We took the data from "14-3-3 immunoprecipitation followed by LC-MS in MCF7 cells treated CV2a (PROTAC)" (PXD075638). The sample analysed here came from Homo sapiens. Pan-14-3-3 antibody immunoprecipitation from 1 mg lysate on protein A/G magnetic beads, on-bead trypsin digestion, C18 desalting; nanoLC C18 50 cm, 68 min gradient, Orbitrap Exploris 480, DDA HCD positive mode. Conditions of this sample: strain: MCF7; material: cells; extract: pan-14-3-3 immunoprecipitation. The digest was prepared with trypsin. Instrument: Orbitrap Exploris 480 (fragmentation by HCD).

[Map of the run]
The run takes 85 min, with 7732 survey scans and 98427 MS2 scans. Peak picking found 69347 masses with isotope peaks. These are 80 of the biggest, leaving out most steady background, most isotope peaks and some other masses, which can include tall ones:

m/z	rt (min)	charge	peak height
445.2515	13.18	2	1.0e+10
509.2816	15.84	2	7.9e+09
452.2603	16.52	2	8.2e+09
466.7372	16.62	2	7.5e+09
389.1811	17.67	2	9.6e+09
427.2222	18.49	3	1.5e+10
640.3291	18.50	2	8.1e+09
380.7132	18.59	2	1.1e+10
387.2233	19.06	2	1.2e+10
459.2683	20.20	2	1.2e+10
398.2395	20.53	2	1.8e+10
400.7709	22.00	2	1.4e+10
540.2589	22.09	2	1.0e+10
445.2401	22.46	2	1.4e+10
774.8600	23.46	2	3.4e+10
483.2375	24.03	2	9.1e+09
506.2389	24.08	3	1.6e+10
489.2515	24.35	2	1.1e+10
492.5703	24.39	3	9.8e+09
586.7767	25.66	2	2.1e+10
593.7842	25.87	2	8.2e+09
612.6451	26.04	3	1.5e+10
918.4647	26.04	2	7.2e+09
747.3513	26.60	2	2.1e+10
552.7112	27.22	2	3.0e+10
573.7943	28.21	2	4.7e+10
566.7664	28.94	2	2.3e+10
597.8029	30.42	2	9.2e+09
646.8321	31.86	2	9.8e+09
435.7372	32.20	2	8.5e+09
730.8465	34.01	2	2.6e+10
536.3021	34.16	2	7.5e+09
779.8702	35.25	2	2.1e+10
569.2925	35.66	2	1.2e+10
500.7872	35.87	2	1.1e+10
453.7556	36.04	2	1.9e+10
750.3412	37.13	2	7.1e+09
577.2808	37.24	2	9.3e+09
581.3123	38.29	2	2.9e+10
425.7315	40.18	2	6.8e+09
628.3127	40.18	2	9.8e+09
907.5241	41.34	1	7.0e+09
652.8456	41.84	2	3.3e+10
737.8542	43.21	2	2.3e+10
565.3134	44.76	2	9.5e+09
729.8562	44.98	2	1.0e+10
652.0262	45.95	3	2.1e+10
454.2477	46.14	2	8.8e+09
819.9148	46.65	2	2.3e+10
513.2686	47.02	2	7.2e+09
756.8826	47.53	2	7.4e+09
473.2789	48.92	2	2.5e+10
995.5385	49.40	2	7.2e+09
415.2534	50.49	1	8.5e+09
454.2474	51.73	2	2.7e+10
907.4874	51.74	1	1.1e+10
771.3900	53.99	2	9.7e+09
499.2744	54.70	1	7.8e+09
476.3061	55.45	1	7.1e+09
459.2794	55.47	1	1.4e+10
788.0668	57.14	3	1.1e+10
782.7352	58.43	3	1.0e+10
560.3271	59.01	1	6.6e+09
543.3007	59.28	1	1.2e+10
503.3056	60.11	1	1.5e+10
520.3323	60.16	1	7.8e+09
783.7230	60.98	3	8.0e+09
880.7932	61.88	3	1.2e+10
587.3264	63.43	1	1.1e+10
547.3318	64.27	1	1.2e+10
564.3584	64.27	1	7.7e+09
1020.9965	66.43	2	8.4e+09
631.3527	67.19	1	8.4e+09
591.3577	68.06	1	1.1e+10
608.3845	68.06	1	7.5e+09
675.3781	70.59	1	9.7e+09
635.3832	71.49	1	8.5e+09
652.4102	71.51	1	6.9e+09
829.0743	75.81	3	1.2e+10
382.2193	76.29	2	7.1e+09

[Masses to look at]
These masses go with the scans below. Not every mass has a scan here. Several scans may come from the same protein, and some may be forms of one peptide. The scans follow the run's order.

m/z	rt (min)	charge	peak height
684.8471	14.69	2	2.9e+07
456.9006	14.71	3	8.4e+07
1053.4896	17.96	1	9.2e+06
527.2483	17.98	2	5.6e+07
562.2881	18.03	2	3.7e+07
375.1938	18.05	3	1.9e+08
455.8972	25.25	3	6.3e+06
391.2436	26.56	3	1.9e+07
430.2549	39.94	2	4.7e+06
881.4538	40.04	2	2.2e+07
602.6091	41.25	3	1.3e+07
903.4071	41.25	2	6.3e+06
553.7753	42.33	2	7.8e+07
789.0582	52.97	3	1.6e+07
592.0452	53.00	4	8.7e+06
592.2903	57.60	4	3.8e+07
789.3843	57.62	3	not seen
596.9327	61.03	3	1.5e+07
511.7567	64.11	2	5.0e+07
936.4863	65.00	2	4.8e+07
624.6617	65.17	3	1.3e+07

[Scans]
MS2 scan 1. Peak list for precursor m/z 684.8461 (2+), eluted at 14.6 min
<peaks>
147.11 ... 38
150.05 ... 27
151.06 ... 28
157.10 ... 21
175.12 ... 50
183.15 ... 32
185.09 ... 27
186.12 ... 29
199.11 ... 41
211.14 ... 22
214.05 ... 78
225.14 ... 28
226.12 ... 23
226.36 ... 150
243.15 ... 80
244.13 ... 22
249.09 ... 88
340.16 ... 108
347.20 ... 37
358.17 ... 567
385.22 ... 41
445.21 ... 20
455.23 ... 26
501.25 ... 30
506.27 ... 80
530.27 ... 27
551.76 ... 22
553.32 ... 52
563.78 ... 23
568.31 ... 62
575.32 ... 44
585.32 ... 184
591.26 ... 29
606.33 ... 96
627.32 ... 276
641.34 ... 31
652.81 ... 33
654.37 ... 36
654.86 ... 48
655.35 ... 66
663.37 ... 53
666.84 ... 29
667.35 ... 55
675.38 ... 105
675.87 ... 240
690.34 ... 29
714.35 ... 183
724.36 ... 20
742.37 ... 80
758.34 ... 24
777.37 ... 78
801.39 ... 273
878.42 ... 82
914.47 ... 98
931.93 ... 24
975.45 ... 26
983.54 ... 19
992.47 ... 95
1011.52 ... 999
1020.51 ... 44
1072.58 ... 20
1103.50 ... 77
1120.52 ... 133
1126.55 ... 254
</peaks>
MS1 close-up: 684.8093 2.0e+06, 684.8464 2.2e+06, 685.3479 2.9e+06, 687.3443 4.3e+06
Peptide call: GGKDPLSSPGGPGSR 99%
Protein: Echinoderm microtubule-associated protein-like 3 (EML3, Q32P44)
Matched peaks:
y11 1011.52
b4 358.17
y7 627.32
y9 801.39
y12 1126.55
y8 714.35
b4-H2O 340.16
y10 914.47
y11 2+ 506.27
b8 742.37
b3 243.15
b7 655.35
b6 568.31
y1 175.12
int(PL-CO) 183.15
int(GK) 186.12
b3-H2O 225.14
int(SP) 185.09
y6 530.27
b5 455.23
y12 2+ 563.78
b3-NH3 226.12
int(KD) 244.13
int(PL) 211.14
int(SP-CO) 157.10
b8-H2O 724.36

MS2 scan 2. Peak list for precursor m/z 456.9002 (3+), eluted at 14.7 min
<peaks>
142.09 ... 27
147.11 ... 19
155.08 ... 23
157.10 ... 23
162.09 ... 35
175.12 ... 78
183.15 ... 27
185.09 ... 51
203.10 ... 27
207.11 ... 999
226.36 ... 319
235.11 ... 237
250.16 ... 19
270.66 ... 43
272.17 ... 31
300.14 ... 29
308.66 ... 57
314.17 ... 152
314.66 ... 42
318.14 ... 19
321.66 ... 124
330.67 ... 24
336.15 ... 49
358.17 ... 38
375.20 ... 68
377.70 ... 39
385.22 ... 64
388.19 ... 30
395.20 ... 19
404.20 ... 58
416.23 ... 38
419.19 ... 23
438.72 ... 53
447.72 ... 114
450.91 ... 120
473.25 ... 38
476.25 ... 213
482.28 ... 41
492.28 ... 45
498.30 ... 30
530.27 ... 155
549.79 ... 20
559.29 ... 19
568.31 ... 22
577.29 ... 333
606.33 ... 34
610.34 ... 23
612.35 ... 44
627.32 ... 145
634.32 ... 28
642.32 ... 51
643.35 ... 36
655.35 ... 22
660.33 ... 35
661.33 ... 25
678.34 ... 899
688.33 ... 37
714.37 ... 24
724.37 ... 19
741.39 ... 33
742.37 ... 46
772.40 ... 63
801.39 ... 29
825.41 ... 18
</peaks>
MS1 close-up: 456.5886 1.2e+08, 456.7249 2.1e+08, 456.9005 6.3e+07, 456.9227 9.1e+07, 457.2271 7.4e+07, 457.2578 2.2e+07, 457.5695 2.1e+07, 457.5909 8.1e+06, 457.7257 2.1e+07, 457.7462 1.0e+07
The same neutral mass as scan 1, at another charge and at about the same time. Recurring here: scan 1's b4, b6, b7, b8, y1, y6, y7 and y9.
Peptide call: GGKDPLSSPGGPGSR 90%
Protein: Echinoderm microtubule-associated protein-like 3 (EML3, Q32P44)
Matched peaks:
y6 530.27
y7 2+ 314.17
y7 627.32
y1 175.12
b8 742.37
y5 473.25
b4 358.17
y4 416.23
y9 801.39
b7 655.35
b6 568.31
b8-H2O 724.37

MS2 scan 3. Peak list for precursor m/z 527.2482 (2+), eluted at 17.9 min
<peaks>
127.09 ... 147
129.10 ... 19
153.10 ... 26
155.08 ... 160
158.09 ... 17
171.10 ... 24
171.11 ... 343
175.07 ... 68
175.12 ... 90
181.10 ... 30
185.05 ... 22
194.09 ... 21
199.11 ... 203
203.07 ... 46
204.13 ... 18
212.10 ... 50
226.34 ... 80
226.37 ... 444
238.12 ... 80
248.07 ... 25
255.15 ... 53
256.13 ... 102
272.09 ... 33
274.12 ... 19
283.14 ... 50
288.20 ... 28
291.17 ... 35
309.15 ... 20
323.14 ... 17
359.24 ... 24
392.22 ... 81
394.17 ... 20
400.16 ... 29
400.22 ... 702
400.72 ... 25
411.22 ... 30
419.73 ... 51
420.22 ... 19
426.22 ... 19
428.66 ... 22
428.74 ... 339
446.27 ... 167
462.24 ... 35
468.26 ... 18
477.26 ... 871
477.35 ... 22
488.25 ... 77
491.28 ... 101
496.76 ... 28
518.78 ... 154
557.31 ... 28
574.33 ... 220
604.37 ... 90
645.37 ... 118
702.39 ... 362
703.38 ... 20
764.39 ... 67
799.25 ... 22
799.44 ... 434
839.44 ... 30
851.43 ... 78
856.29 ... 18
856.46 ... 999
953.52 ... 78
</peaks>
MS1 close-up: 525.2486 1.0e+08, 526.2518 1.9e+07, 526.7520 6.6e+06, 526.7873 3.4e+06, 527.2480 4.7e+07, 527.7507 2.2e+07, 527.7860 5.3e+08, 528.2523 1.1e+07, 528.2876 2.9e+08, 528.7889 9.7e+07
Peptide call: DSSC(cam)IVTSGK 90%
Protein: Echinoderm microtubule-associated protein-like 3 (EML3, Q32P44)
Matched peaks:
y5 491.28
y6 604.37
y4 392.22
y8 851.43
a2 175.07
y7 764.39
b2 203.07
y3 291.17
b3-H2O 272.09
b2-H2O 185.05
y1-H2O 129.10
y8 2+ 426.22
y2 204.13
Looks chimeric with: TPGPGAQSALR, charge 2, m/z 527.78; its peaks: y1 175.12, b2 199.11, b3 256.13, y2 288.20, y3 359.24, y4 446.27, y5 574.33, y6 645.37, y7 702.39, y8 799.44, y9 856.46, y10 953.52

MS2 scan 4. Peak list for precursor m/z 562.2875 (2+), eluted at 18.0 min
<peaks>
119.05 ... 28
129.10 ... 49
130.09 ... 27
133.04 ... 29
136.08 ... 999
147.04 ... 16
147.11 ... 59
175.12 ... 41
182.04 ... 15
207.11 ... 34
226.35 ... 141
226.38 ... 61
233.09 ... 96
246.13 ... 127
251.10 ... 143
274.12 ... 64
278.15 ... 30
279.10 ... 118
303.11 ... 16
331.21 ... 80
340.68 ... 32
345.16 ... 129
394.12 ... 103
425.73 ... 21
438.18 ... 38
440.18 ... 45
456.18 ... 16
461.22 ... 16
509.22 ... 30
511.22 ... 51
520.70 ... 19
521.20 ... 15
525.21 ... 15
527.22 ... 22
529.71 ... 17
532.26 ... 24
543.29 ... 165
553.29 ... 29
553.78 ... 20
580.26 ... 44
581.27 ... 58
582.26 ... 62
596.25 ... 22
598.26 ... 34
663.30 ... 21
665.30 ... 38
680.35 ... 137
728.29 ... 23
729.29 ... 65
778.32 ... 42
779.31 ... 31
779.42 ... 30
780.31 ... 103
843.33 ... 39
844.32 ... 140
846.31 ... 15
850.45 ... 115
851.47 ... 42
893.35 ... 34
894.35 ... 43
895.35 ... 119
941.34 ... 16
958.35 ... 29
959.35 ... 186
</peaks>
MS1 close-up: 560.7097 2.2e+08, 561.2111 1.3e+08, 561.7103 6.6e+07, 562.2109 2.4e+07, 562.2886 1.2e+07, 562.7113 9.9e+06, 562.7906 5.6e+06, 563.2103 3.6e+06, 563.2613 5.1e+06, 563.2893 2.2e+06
Peptide call: C(cam)LAVHPDGVR 99%
Protein: Echinoderm microtubule-associated protein-like 3 (EML3, Q32P44)
Matched peaks:
y5 543.29
y6 680.35
b3 345.16
a2 246.13
y8 850.45
y3 331.21
b2 274.12
y1 175.12
y6 2+ 340.68
y7 779.42
a1 133.04
y8 2+ 425.73
precursor-NH3 2+ 553.78
Looks chimeric with: YDDM(ox)AAC(cam)MK, charge 2, m/z 560.71; its peaks: y1 147.11, y2 278.15, b2 279.10, b3 394.12, y3 438.18, y4 509.22, y5 580.26

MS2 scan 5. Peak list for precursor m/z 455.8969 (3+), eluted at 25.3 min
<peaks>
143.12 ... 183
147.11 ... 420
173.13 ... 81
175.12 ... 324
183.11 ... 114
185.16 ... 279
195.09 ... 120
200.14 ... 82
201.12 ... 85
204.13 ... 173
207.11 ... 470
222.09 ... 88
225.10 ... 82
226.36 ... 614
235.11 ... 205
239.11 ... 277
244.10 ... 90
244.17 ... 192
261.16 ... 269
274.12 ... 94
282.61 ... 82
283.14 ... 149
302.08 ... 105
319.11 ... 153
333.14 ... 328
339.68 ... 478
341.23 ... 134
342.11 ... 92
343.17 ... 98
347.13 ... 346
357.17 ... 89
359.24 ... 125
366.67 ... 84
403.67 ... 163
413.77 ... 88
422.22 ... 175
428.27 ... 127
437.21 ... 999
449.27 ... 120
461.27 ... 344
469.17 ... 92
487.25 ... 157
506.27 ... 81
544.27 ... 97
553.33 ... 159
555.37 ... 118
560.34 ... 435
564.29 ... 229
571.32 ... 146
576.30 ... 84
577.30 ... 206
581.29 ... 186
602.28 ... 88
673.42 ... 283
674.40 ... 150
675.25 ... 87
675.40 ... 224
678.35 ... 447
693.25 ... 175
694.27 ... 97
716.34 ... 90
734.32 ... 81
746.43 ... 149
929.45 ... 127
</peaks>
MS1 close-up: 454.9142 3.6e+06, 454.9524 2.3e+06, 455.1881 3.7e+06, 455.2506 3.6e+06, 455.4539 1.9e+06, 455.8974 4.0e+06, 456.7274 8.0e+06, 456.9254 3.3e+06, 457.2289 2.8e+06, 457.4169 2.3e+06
Peptide call: THDDSHLVSLGGK 99%
Protein: Echinoderm microtubule-associated protein-like 3 (EML3, Q32P44)
Matched peaks:
y6 560.34
y1 147.11
b6 2+ 347.13
y5 461.27
y7 673.42
b2 239.11
y3 261.16
y11 2+ 564.29
b6 693.25
y12 3+ 422.22
y2 204.13
b7 2+ 403.67
y9 2+ 449.27
b4 469.17
b6-H2O 675.25

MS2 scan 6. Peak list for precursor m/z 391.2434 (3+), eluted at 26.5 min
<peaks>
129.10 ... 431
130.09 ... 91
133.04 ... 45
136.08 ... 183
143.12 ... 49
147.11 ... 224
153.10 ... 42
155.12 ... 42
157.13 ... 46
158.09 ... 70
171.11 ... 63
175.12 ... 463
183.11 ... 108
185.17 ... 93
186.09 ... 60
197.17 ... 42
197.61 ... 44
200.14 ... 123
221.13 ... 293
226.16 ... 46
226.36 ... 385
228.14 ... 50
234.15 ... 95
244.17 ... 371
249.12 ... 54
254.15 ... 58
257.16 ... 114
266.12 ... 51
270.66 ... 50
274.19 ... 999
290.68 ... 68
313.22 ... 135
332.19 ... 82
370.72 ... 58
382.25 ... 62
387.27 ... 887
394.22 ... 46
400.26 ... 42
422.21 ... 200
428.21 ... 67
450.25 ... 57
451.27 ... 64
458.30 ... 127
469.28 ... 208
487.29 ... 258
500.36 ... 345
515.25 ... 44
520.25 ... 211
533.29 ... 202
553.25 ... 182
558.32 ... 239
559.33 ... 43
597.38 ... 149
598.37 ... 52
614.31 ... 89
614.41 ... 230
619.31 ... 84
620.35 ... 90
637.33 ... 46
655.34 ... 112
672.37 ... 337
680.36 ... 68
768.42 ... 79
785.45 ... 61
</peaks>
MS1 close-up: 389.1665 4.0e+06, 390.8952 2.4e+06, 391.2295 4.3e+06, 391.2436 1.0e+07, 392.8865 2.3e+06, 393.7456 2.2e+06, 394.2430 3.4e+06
Peptide call: KAISSANLLVR 99%
Protein: Echinoderm microtubule-associated protein-like 3 (EML3, Q32P44)
Matched peaks:
y2 274.19
y3 387.27
y1 175.12
y4 500.36
b7 672.37
b5 487.29
b6 558.32
b5-H2O 469.28
y5-NH3 597.38
b3 313.22
b2 200.14
y2-NH3 257.16
b7-NH3 655.34
b2-NH3 183.11
b8-NH3 768.42
y1-NH3 158.09
b4-H2O 382.25
b8 785.45
int(AN) 186.09
b6-H2O 2+ 270.66
int(NL) 228.14
b4 400.26

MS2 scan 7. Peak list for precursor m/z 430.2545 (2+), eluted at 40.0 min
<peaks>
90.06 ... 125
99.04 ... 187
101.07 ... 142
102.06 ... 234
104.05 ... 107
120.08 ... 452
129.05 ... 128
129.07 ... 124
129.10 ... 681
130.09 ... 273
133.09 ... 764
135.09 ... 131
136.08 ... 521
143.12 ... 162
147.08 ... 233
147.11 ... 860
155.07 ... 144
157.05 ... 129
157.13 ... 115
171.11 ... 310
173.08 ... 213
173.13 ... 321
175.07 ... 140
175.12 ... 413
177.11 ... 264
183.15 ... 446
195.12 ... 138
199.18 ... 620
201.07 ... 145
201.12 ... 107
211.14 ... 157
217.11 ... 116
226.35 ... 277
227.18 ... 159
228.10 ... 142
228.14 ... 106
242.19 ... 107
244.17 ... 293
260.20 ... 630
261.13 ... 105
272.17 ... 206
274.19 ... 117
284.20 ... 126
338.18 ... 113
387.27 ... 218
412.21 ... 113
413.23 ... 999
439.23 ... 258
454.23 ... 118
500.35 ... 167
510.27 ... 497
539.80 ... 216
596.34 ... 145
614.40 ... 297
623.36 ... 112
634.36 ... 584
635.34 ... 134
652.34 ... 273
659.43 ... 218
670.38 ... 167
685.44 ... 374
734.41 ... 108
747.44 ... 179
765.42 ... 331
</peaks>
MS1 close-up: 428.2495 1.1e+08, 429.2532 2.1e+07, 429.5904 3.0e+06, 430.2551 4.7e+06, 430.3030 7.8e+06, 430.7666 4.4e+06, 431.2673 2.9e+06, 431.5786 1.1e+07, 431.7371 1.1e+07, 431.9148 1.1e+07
Relative to scan 6, this peptide measures about 312.21 Da lighter. Shared peaks include scan 6's y1, y2, y3 and y4. Shifted by that mass: that scan's b5 to 175.07 (b2 here).
Peptide call: SSANLLVR 90%
Protein: Echinoderm microtubule-associated protein-like 3 (EML3, Q32P44)
Matched peaks:
y1 175.12
y6 685.44
y5 614.40
a2 147.08
y3 387.27
y4 500.35
b3-H2O 228.10
b2 175.07
y2 274.19

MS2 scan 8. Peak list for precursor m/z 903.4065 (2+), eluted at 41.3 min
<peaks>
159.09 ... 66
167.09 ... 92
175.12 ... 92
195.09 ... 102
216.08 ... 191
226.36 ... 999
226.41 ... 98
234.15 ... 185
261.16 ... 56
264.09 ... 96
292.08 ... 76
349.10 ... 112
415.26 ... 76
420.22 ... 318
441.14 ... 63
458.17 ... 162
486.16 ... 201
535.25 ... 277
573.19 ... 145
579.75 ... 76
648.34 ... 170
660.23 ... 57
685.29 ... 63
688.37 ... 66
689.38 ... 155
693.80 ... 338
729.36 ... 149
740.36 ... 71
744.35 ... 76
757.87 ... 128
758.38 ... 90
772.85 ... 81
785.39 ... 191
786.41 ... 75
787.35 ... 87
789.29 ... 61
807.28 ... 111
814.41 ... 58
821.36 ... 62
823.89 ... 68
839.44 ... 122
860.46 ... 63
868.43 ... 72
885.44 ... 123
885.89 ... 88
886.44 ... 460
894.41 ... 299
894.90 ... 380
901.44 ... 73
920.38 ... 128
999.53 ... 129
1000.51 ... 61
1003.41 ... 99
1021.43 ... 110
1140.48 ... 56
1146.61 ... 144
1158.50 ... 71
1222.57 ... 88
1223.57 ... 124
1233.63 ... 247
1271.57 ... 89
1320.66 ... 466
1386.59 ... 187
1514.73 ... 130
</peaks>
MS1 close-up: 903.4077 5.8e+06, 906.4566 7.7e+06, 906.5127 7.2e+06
Peptide call: C(cam)MGHSSFITHLDWSK 99%
Protein: Echinoderm microtubule-associated protein-like 3 (EML3, Q32P44)
Matched peaks:
y11 1320.66
y7 886.44
precursor-NH3 2+ 894.90
b12 2+ 693.80
y3 420.22
precursor-H2O 2+ 894.41
y4 535.25
y10 1233.63
b4 486.16
y6 785.39
b12 1386.59
y2 234.15
y5 648.34
a4 458.17
y12 2+ 729.36
b5 573.19
y9 1146.61
y13 1514.73
y8 999.53
b8 920.38
y13 2+ 757.87
b3 349.10
b7 807.28
b9 1021.43
int(GH) 195.09
b9-H2O 1003.41
a2 264.09
int(GH-CO) 167.09
b11 1271.57
b10 2+ 579.75
b2 292.08
y7-H2O 868.43
b10 1158.50
imm. W 159.09
b14-H2O 2+ 821.36
b7-H2O 789.29
b6 660.23
b10-H2O 1140.48

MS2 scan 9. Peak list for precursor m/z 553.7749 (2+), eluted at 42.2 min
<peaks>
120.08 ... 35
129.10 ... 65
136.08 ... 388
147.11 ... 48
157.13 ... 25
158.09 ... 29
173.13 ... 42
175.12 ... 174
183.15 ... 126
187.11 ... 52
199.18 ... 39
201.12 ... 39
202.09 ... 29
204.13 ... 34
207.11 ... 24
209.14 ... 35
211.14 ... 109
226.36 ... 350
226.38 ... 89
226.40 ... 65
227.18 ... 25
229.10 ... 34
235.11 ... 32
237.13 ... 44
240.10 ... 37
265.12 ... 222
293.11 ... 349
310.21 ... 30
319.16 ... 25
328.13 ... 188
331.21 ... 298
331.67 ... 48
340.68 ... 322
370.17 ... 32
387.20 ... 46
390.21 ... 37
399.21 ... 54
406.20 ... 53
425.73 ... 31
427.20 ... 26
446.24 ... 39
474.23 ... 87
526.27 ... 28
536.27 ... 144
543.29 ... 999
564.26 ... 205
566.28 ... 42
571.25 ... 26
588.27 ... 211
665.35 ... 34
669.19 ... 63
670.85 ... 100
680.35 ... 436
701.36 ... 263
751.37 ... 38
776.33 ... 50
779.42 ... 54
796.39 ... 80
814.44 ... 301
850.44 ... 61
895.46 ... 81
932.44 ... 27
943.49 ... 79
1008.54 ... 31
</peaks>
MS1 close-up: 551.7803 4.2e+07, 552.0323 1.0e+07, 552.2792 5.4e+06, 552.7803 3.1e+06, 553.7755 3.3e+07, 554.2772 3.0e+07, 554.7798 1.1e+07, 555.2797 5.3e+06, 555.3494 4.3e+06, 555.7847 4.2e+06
Compared with scan 4, this peptide measures about 17.03 Da lighter. Recurring here: that scan's y1, y3, y5, y6, y6 2+, y7 and y8 2+. Shifted by that mass: scan 4's b3 to 328.13.
Peptide call: C(pyrocam)LAVHPDGVR 75%
Protein: Echinoderm microtubule-associated protein-like 3 (EML3, Q32P44), if the peptide is right
Matched peaks:
y5 543.29
y6 680.35
y6 2+ 340.68
y3 331.21
b5 564.26
b3 328.13
y1 175.12
a5 536.27
a4 399.21
y7 779.42
y6-H2O 2+ 331.67
int(VH) 237.13
y4 446.24
y7 2+ 390.21
int(VH-CO) 209.14
a2 229.10
y8 2+ 425.73
y1-NH3 158.09
y5-NH3 526.27
b4 427.20

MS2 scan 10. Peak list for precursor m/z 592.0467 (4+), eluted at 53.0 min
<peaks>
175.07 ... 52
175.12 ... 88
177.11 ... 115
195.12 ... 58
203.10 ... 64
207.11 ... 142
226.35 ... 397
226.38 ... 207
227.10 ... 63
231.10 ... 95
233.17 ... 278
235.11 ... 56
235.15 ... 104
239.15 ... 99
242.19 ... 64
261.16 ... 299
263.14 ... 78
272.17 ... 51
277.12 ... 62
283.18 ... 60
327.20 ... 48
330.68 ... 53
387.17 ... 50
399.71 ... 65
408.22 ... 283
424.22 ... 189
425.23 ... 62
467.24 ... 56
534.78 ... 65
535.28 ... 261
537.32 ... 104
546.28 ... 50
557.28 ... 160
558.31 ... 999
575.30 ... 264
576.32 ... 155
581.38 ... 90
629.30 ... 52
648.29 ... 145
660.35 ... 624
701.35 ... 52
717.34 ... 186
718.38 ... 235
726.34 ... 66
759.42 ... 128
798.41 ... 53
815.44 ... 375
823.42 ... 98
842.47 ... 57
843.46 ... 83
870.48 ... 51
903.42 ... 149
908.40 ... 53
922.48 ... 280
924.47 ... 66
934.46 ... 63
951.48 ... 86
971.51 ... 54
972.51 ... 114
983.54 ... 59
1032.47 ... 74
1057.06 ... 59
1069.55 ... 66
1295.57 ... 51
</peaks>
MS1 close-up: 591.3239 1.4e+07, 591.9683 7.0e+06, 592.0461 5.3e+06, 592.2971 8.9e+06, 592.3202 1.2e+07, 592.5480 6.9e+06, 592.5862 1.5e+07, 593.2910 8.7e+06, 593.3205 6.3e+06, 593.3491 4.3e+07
Peptide call: SHVHFWNWSGGVGVPGNGTLTR 90%
Protein: Echinoderm microtubule-associated protein-like 3 (EML3, Q32P44)
Matched peaks:
y8 815.44
y8 2+ 408.22
y7 718.38
b11 2+ 648.29
y1 175.12
b13 2+ 726.34
y8-NH3 2+ 399.71
y8-NH3 798.41
y7-NH3 701.35
b11 1295.57

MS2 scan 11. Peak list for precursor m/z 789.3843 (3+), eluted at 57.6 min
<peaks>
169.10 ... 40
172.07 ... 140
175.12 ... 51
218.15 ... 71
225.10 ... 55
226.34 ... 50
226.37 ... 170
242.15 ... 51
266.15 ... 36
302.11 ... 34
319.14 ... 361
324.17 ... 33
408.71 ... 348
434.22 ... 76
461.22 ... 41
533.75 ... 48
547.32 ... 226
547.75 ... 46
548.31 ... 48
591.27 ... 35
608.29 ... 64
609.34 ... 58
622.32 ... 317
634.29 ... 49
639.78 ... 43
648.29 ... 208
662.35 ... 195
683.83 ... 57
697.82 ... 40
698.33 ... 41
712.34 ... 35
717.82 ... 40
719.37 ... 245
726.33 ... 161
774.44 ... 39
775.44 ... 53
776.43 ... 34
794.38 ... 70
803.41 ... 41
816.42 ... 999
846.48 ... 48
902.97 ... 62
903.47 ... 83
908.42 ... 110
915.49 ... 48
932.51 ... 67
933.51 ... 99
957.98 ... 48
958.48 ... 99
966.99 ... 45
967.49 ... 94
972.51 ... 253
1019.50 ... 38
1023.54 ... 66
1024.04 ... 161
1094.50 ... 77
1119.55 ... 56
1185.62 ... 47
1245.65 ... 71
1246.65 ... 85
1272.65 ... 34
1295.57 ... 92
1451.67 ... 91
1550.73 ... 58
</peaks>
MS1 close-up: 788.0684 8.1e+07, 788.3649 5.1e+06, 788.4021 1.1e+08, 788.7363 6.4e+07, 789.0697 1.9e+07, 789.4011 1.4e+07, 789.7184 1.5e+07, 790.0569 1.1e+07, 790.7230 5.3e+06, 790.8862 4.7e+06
Against scan 10, this peptide measures about 0.97 Da heavier. Shared peaks include that scan's b11, b11 2+, b13 2+ and y1. Shifted by that mass, divided by the ion's charge: that scan's y8 to 816.42, y8 2+ to 408.71.
Peptide call: SHVHFWNWSGGVGVPGN(deam)GTLTR 98%
Protein: Echinoderm microtubule-associated protein-like 3 (EML3, Q32P44)
Matched peaks:
y8 816.42
y8 2+ 408.71
y10 972.51
y7 719.37
y5 547.32
b11 2+ 648.29
y6 662.35
b13 2+ 726.33
b7 908.42
b11 1295.57
b13 1451.67
b8 1094.50
b6 794.38
b5 608.29
b14 1550.73
b2 225.10
y1 175.12
y9 915.49
y13 1185.62
b8 2+ 547.75
b11-NH3 2+ 639.78
b4 461.22
b12 2+ isotope 698.33
b12 2+ 697.82
b13-NH3 2+ 717.82
b9 2+ 591.27
y14 1272.65
b3 324.17

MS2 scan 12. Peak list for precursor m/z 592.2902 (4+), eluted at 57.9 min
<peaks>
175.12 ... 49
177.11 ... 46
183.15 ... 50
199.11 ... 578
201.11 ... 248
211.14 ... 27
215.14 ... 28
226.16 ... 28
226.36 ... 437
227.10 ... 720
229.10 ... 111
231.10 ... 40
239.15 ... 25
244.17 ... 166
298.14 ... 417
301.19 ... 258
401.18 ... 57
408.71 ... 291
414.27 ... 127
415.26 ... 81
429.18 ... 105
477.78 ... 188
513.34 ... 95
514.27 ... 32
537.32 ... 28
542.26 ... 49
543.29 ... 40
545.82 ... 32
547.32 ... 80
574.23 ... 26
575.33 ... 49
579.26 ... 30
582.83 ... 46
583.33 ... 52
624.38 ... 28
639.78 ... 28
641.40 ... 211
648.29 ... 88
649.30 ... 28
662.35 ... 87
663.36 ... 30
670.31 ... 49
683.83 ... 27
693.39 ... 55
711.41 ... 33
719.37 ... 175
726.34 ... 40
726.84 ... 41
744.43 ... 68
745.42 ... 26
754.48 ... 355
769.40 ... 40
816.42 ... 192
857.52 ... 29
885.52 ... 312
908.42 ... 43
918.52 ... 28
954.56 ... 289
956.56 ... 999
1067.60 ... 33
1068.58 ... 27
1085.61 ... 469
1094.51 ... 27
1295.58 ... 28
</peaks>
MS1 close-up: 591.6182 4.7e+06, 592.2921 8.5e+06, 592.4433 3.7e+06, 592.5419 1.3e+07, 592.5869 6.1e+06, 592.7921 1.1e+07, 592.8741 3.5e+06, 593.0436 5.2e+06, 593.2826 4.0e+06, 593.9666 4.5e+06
Same neutral mass as scan 11, in a different charge state and at about the same time. Shared peaks include scan 11's b11 2+, b13 2+, y1, y5, y6, y7, y8 and y8 2+.
Peptide call: SHVHFWNWSGGVGVPGN(deam)GTLTR 90%
Protein: Echinoderm microtubule-associated protein-like 3 (EML3, Q32P44)
Matched peaks:
y8 2+ 408.71
y8 816.42
y7 719.37
b11 2+ 648.29
y6 662.35
y5 547.32
y1 175.12
b7 908.42
b13 2+ 726.34
b11 1295.58
b11-NH3 2+ 639.78
b8 1094.51

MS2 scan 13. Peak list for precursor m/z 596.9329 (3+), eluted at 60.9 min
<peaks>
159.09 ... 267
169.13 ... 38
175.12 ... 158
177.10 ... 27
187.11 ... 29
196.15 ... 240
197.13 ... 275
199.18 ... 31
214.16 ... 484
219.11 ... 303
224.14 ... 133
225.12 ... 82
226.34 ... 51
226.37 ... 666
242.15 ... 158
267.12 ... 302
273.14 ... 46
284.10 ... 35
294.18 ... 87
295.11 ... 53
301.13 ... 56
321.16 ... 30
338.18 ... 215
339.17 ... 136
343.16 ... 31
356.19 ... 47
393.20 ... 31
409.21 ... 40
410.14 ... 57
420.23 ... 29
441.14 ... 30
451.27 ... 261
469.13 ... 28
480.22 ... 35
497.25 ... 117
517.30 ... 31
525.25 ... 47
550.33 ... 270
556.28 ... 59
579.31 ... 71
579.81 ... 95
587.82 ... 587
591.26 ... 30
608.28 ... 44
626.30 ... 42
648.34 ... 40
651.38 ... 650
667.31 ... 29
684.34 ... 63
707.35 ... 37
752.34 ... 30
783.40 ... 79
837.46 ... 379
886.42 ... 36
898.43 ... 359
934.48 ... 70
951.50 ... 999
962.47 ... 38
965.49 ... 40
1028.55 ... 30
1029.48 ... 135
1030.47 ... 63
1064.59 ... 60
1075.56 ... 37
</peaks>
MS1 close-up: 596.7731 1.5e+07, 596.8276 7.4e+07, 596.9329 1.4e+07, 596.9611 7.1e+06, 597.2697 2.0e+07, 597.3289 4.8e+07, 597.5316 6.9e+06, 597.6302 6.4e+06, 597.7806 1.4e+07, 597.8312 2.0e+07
Peptide call: unknown

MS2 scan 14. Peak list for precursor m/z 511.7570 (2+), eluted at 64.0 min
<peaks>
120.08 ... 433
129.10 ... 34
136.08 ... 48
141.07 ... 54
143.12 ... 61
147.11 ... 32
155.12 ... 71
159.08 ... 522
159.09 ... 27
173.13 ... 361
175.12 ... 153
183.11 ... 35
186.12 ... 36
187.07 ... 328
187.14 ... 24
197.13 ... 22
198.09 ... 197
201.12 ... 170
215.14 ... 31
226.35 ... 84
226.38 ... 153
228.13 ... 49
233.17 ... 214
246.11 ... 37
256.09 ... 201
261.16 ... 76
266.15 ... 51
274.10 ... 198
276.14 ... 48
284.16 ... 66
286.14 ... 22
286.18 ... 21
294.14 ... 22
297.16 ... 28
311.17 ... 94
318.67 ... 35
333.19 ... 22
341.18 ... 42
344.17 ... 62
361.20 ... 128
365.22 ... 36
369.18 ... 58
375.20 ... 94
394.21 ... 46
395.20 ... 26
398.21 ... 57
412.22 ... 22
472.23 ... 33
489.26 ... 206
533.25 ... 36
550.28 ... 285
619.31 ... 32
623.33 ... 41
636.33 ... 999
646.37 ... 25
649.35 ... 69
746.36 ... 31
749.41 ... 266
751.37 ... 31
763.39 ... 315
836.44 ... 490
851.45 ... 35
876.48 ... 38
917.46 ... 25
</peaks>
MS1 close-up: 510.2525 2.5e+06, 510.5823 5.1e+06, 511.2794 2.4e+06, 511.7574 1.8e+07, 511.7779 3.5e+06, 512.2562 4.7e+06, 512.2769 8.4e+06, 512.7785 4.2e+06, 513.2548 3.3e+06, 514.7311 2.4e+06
Peptide call: DASIFQWR 99%
Protein: Echinoderm microtubule-associated protein-like 3 (EML3, Q32P44)
Matched peaks:
y4 636.33
a2 159.08
y6 836.44
imm. F 120.08
int(SI-CO) 173.13
b2 187.07
y5 749.41
int(IF-CO) 233.17
y3 489.26
b3-H2O 256.09
b3 274.10
int(SI) 201.12
y1 175.12
y2 361.20
int(IF) 261.16
y2-NH3 344.17
b4-H2O 369.18
int(FQ) 276.14
a3 246.11
int(SI-H2O) 183.11
y4 2+ 318.67
y3-NH3 472.23
y4-NH3 619.31
imm. W 159.09

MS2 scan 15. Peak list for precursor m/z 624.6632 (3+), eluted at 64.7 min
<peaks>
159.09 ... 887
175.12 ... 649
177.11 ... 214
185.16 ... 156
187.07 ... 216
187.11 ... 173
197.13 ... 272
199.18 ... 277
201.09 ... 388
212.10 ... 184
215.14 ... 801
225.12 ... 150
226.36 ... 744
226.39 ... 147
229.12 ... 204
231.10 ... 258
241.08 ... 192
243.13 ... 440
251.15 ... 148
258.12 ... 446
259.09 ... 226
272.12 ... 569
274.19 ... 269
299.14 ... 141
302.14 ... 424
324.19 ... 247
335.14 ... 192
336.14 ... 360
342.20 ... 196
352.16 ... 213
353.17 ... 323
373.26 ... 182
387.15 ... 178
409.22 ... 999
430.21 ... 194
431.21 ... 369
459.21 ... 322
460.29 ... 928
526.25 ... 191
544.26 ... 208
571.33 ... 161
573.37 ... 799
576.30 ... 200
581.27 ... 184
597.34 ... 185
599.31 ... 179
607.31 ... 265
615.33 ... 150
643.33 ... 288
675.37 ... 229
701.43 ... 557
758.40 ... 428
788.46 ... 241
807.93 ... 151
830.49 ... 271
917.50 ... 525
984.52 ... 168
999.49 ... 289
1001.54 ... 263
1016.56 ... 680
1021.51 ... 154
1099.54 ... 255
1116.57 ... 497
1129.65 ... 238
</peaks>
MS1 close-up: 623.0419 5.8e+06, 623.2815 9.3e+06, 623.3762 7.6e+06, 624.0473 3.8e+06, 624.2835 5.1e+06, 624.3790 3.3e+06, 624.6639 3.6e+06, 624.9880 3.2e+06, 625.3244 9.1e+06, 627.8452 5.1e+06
Peptide call: EIVSDVIDGNEQLSVVR 99%
Protein: Echinoderm microtubule-associated protein-like 3 (EML3, Q32P44)
Matched peaks:
y4 460.29
a2 215.14
y5 573.37
y1 175.12
y6 701.43
y10 1116.57
b2 243.13
int(VSD) 302.14
b6 643.33
y7 830.49
y2 274.19
y9 1001.54
y10-NH3 1099.54
b3-H2O 324.19
b5 544.26
b3 342.20
b5-H2O 526.25
y3 373.26
y9-NH3 984.52
b2-H2O 225.12
y11 2+ 615.33

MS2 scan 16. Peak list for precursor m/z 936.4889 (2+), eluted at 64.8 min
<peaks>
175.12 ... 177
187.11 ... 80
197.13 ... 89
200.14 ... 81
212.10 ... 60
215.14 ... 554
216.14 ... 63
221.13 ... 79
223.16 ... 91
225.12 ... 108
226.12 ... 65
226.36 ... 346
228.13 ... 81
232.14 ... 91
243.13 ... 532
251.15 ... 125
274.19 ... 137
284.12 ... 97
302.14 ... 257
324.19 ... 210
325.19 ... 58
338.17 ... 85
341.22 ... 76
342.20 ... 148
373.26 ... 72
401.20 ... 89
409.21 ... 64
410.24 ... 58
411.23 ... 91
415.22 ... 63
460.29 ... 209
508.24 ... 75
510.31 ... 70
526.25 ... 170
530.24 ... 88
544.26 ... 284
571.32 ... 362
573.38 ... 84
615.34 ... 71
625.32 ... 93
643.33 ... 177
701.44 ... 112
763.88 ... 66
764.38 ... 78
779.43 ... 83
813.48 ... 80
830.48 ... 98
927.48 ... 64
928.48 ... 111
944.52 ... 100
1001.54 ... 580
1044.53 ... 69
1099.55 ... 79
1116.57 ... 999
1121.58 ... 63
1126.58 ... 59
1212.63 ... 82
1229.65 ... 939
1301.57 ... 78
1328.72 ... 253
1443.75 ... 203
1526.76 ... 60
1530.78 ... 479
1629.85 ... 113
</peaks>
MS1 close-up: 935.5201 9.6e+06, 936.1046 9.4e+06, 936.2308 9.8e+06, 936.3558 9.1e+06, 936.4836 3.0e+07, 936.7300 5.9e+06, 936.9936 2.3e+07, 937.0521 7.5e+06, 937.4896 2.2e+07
The same neutral mass as scan 15, in a different charge state and at about the same time. The peaks in common include scan 15's y1, y2, y3, y4, y5, y6, y9 and y10.
Peptide call: EIVSDVIDGNEQLSVVR 99%
Protein: Echinoderm microtubule-associated protein-like 3 (EML3, Q32P44)
Matched peaks:
y10 1116.57
y11 1229.65
y9 1001.54
a2 215.14
b2 243.13
y14 1530.78
b5 544.26
int(VSD) 302.14
y12 1328.72
b3-H2O 324.19
y4 460.29
y13 1443.75
y1 175.12
b6 643.33
b5-H2O 526.25
b3 342.20
y2 274.19
y15 1629.85
y6 701.44
b2-H2O 225.12
y8 944.52
int(VSD-H2O) 284.12
b6-H2O 625.32
int(VSDV) 401.20
y5 573.38
y11-NH3 1212.63
int(VS) 187.11
y10-NH3 1099.55
y3 373.26
a6 615.34
precursor-H2O 2+ 927.48

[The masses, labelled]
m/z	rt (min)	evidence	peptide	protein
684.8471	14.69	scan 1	GGKDPLSSPGGPGSR	EML3
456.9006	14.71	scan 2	GGKDPLSSPGGPGSR	EML3
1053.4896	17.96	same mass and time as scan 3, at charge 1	DSSC(cam)IVTSGK	EML3
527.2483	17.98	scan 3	DSSC(cam)IVTSGK	EML3
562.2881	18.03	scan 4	C(cam)LAVHPDGVR	EML3
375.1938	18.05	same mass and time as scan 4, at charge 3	C(cam)LAVHPDGVR	EML3
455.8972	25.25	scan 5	THDDSHLVSLGGK	EML3
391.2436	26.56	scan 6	KAISSANLLVR	EML3
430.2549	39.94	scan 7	SSANLLVR	EML3
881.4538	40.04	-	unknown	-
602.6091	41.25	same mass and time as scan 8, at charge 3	C(cam)MGHSSFITHLDWSK	EML3
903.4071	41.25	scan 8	C(cam)MGHSSFITHLDWSK	EML3
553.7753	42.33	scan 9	C(pyrocam)LAVHPDGVR (uncertain)	EML3, if the peptide is right
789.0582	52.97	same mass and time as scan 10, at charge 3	SHVHFWNWSGGVGVPGNGTLTR	EML3
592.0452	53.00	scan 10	SHVHFWNWSGGVGVPGNGTLTR	EML3
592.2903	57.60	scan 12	SHVHFWNWSGGVGVPGN(deam)GTLTR	EML3
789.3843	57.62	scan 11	SHVHFWNWSGGVGVPGN(deam)GTLTR	EML3
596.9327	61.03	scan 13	unknown	-
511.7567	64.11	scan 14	DASIFQWR	EML3
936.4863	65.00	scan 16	EIVSDVIDGNEQLSVVR	EML3
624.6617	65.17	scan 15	EIVSDVIDGNEQLSVVR	EML3

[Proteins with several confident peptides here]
- Scans 1, 2, 3, 4, 5, 6, 7, 8, 10, 11, 12, 14, 15 and 16: 10 peptides of Echinoderm microtubule-associated protein-like 3 (EML3, Q32P44). These scans cover residues 173-183, 191-205, 310-319, 417-448, 671-687, 722-736 and 848-868 of its 896 residues. Scan 9 may belong here too.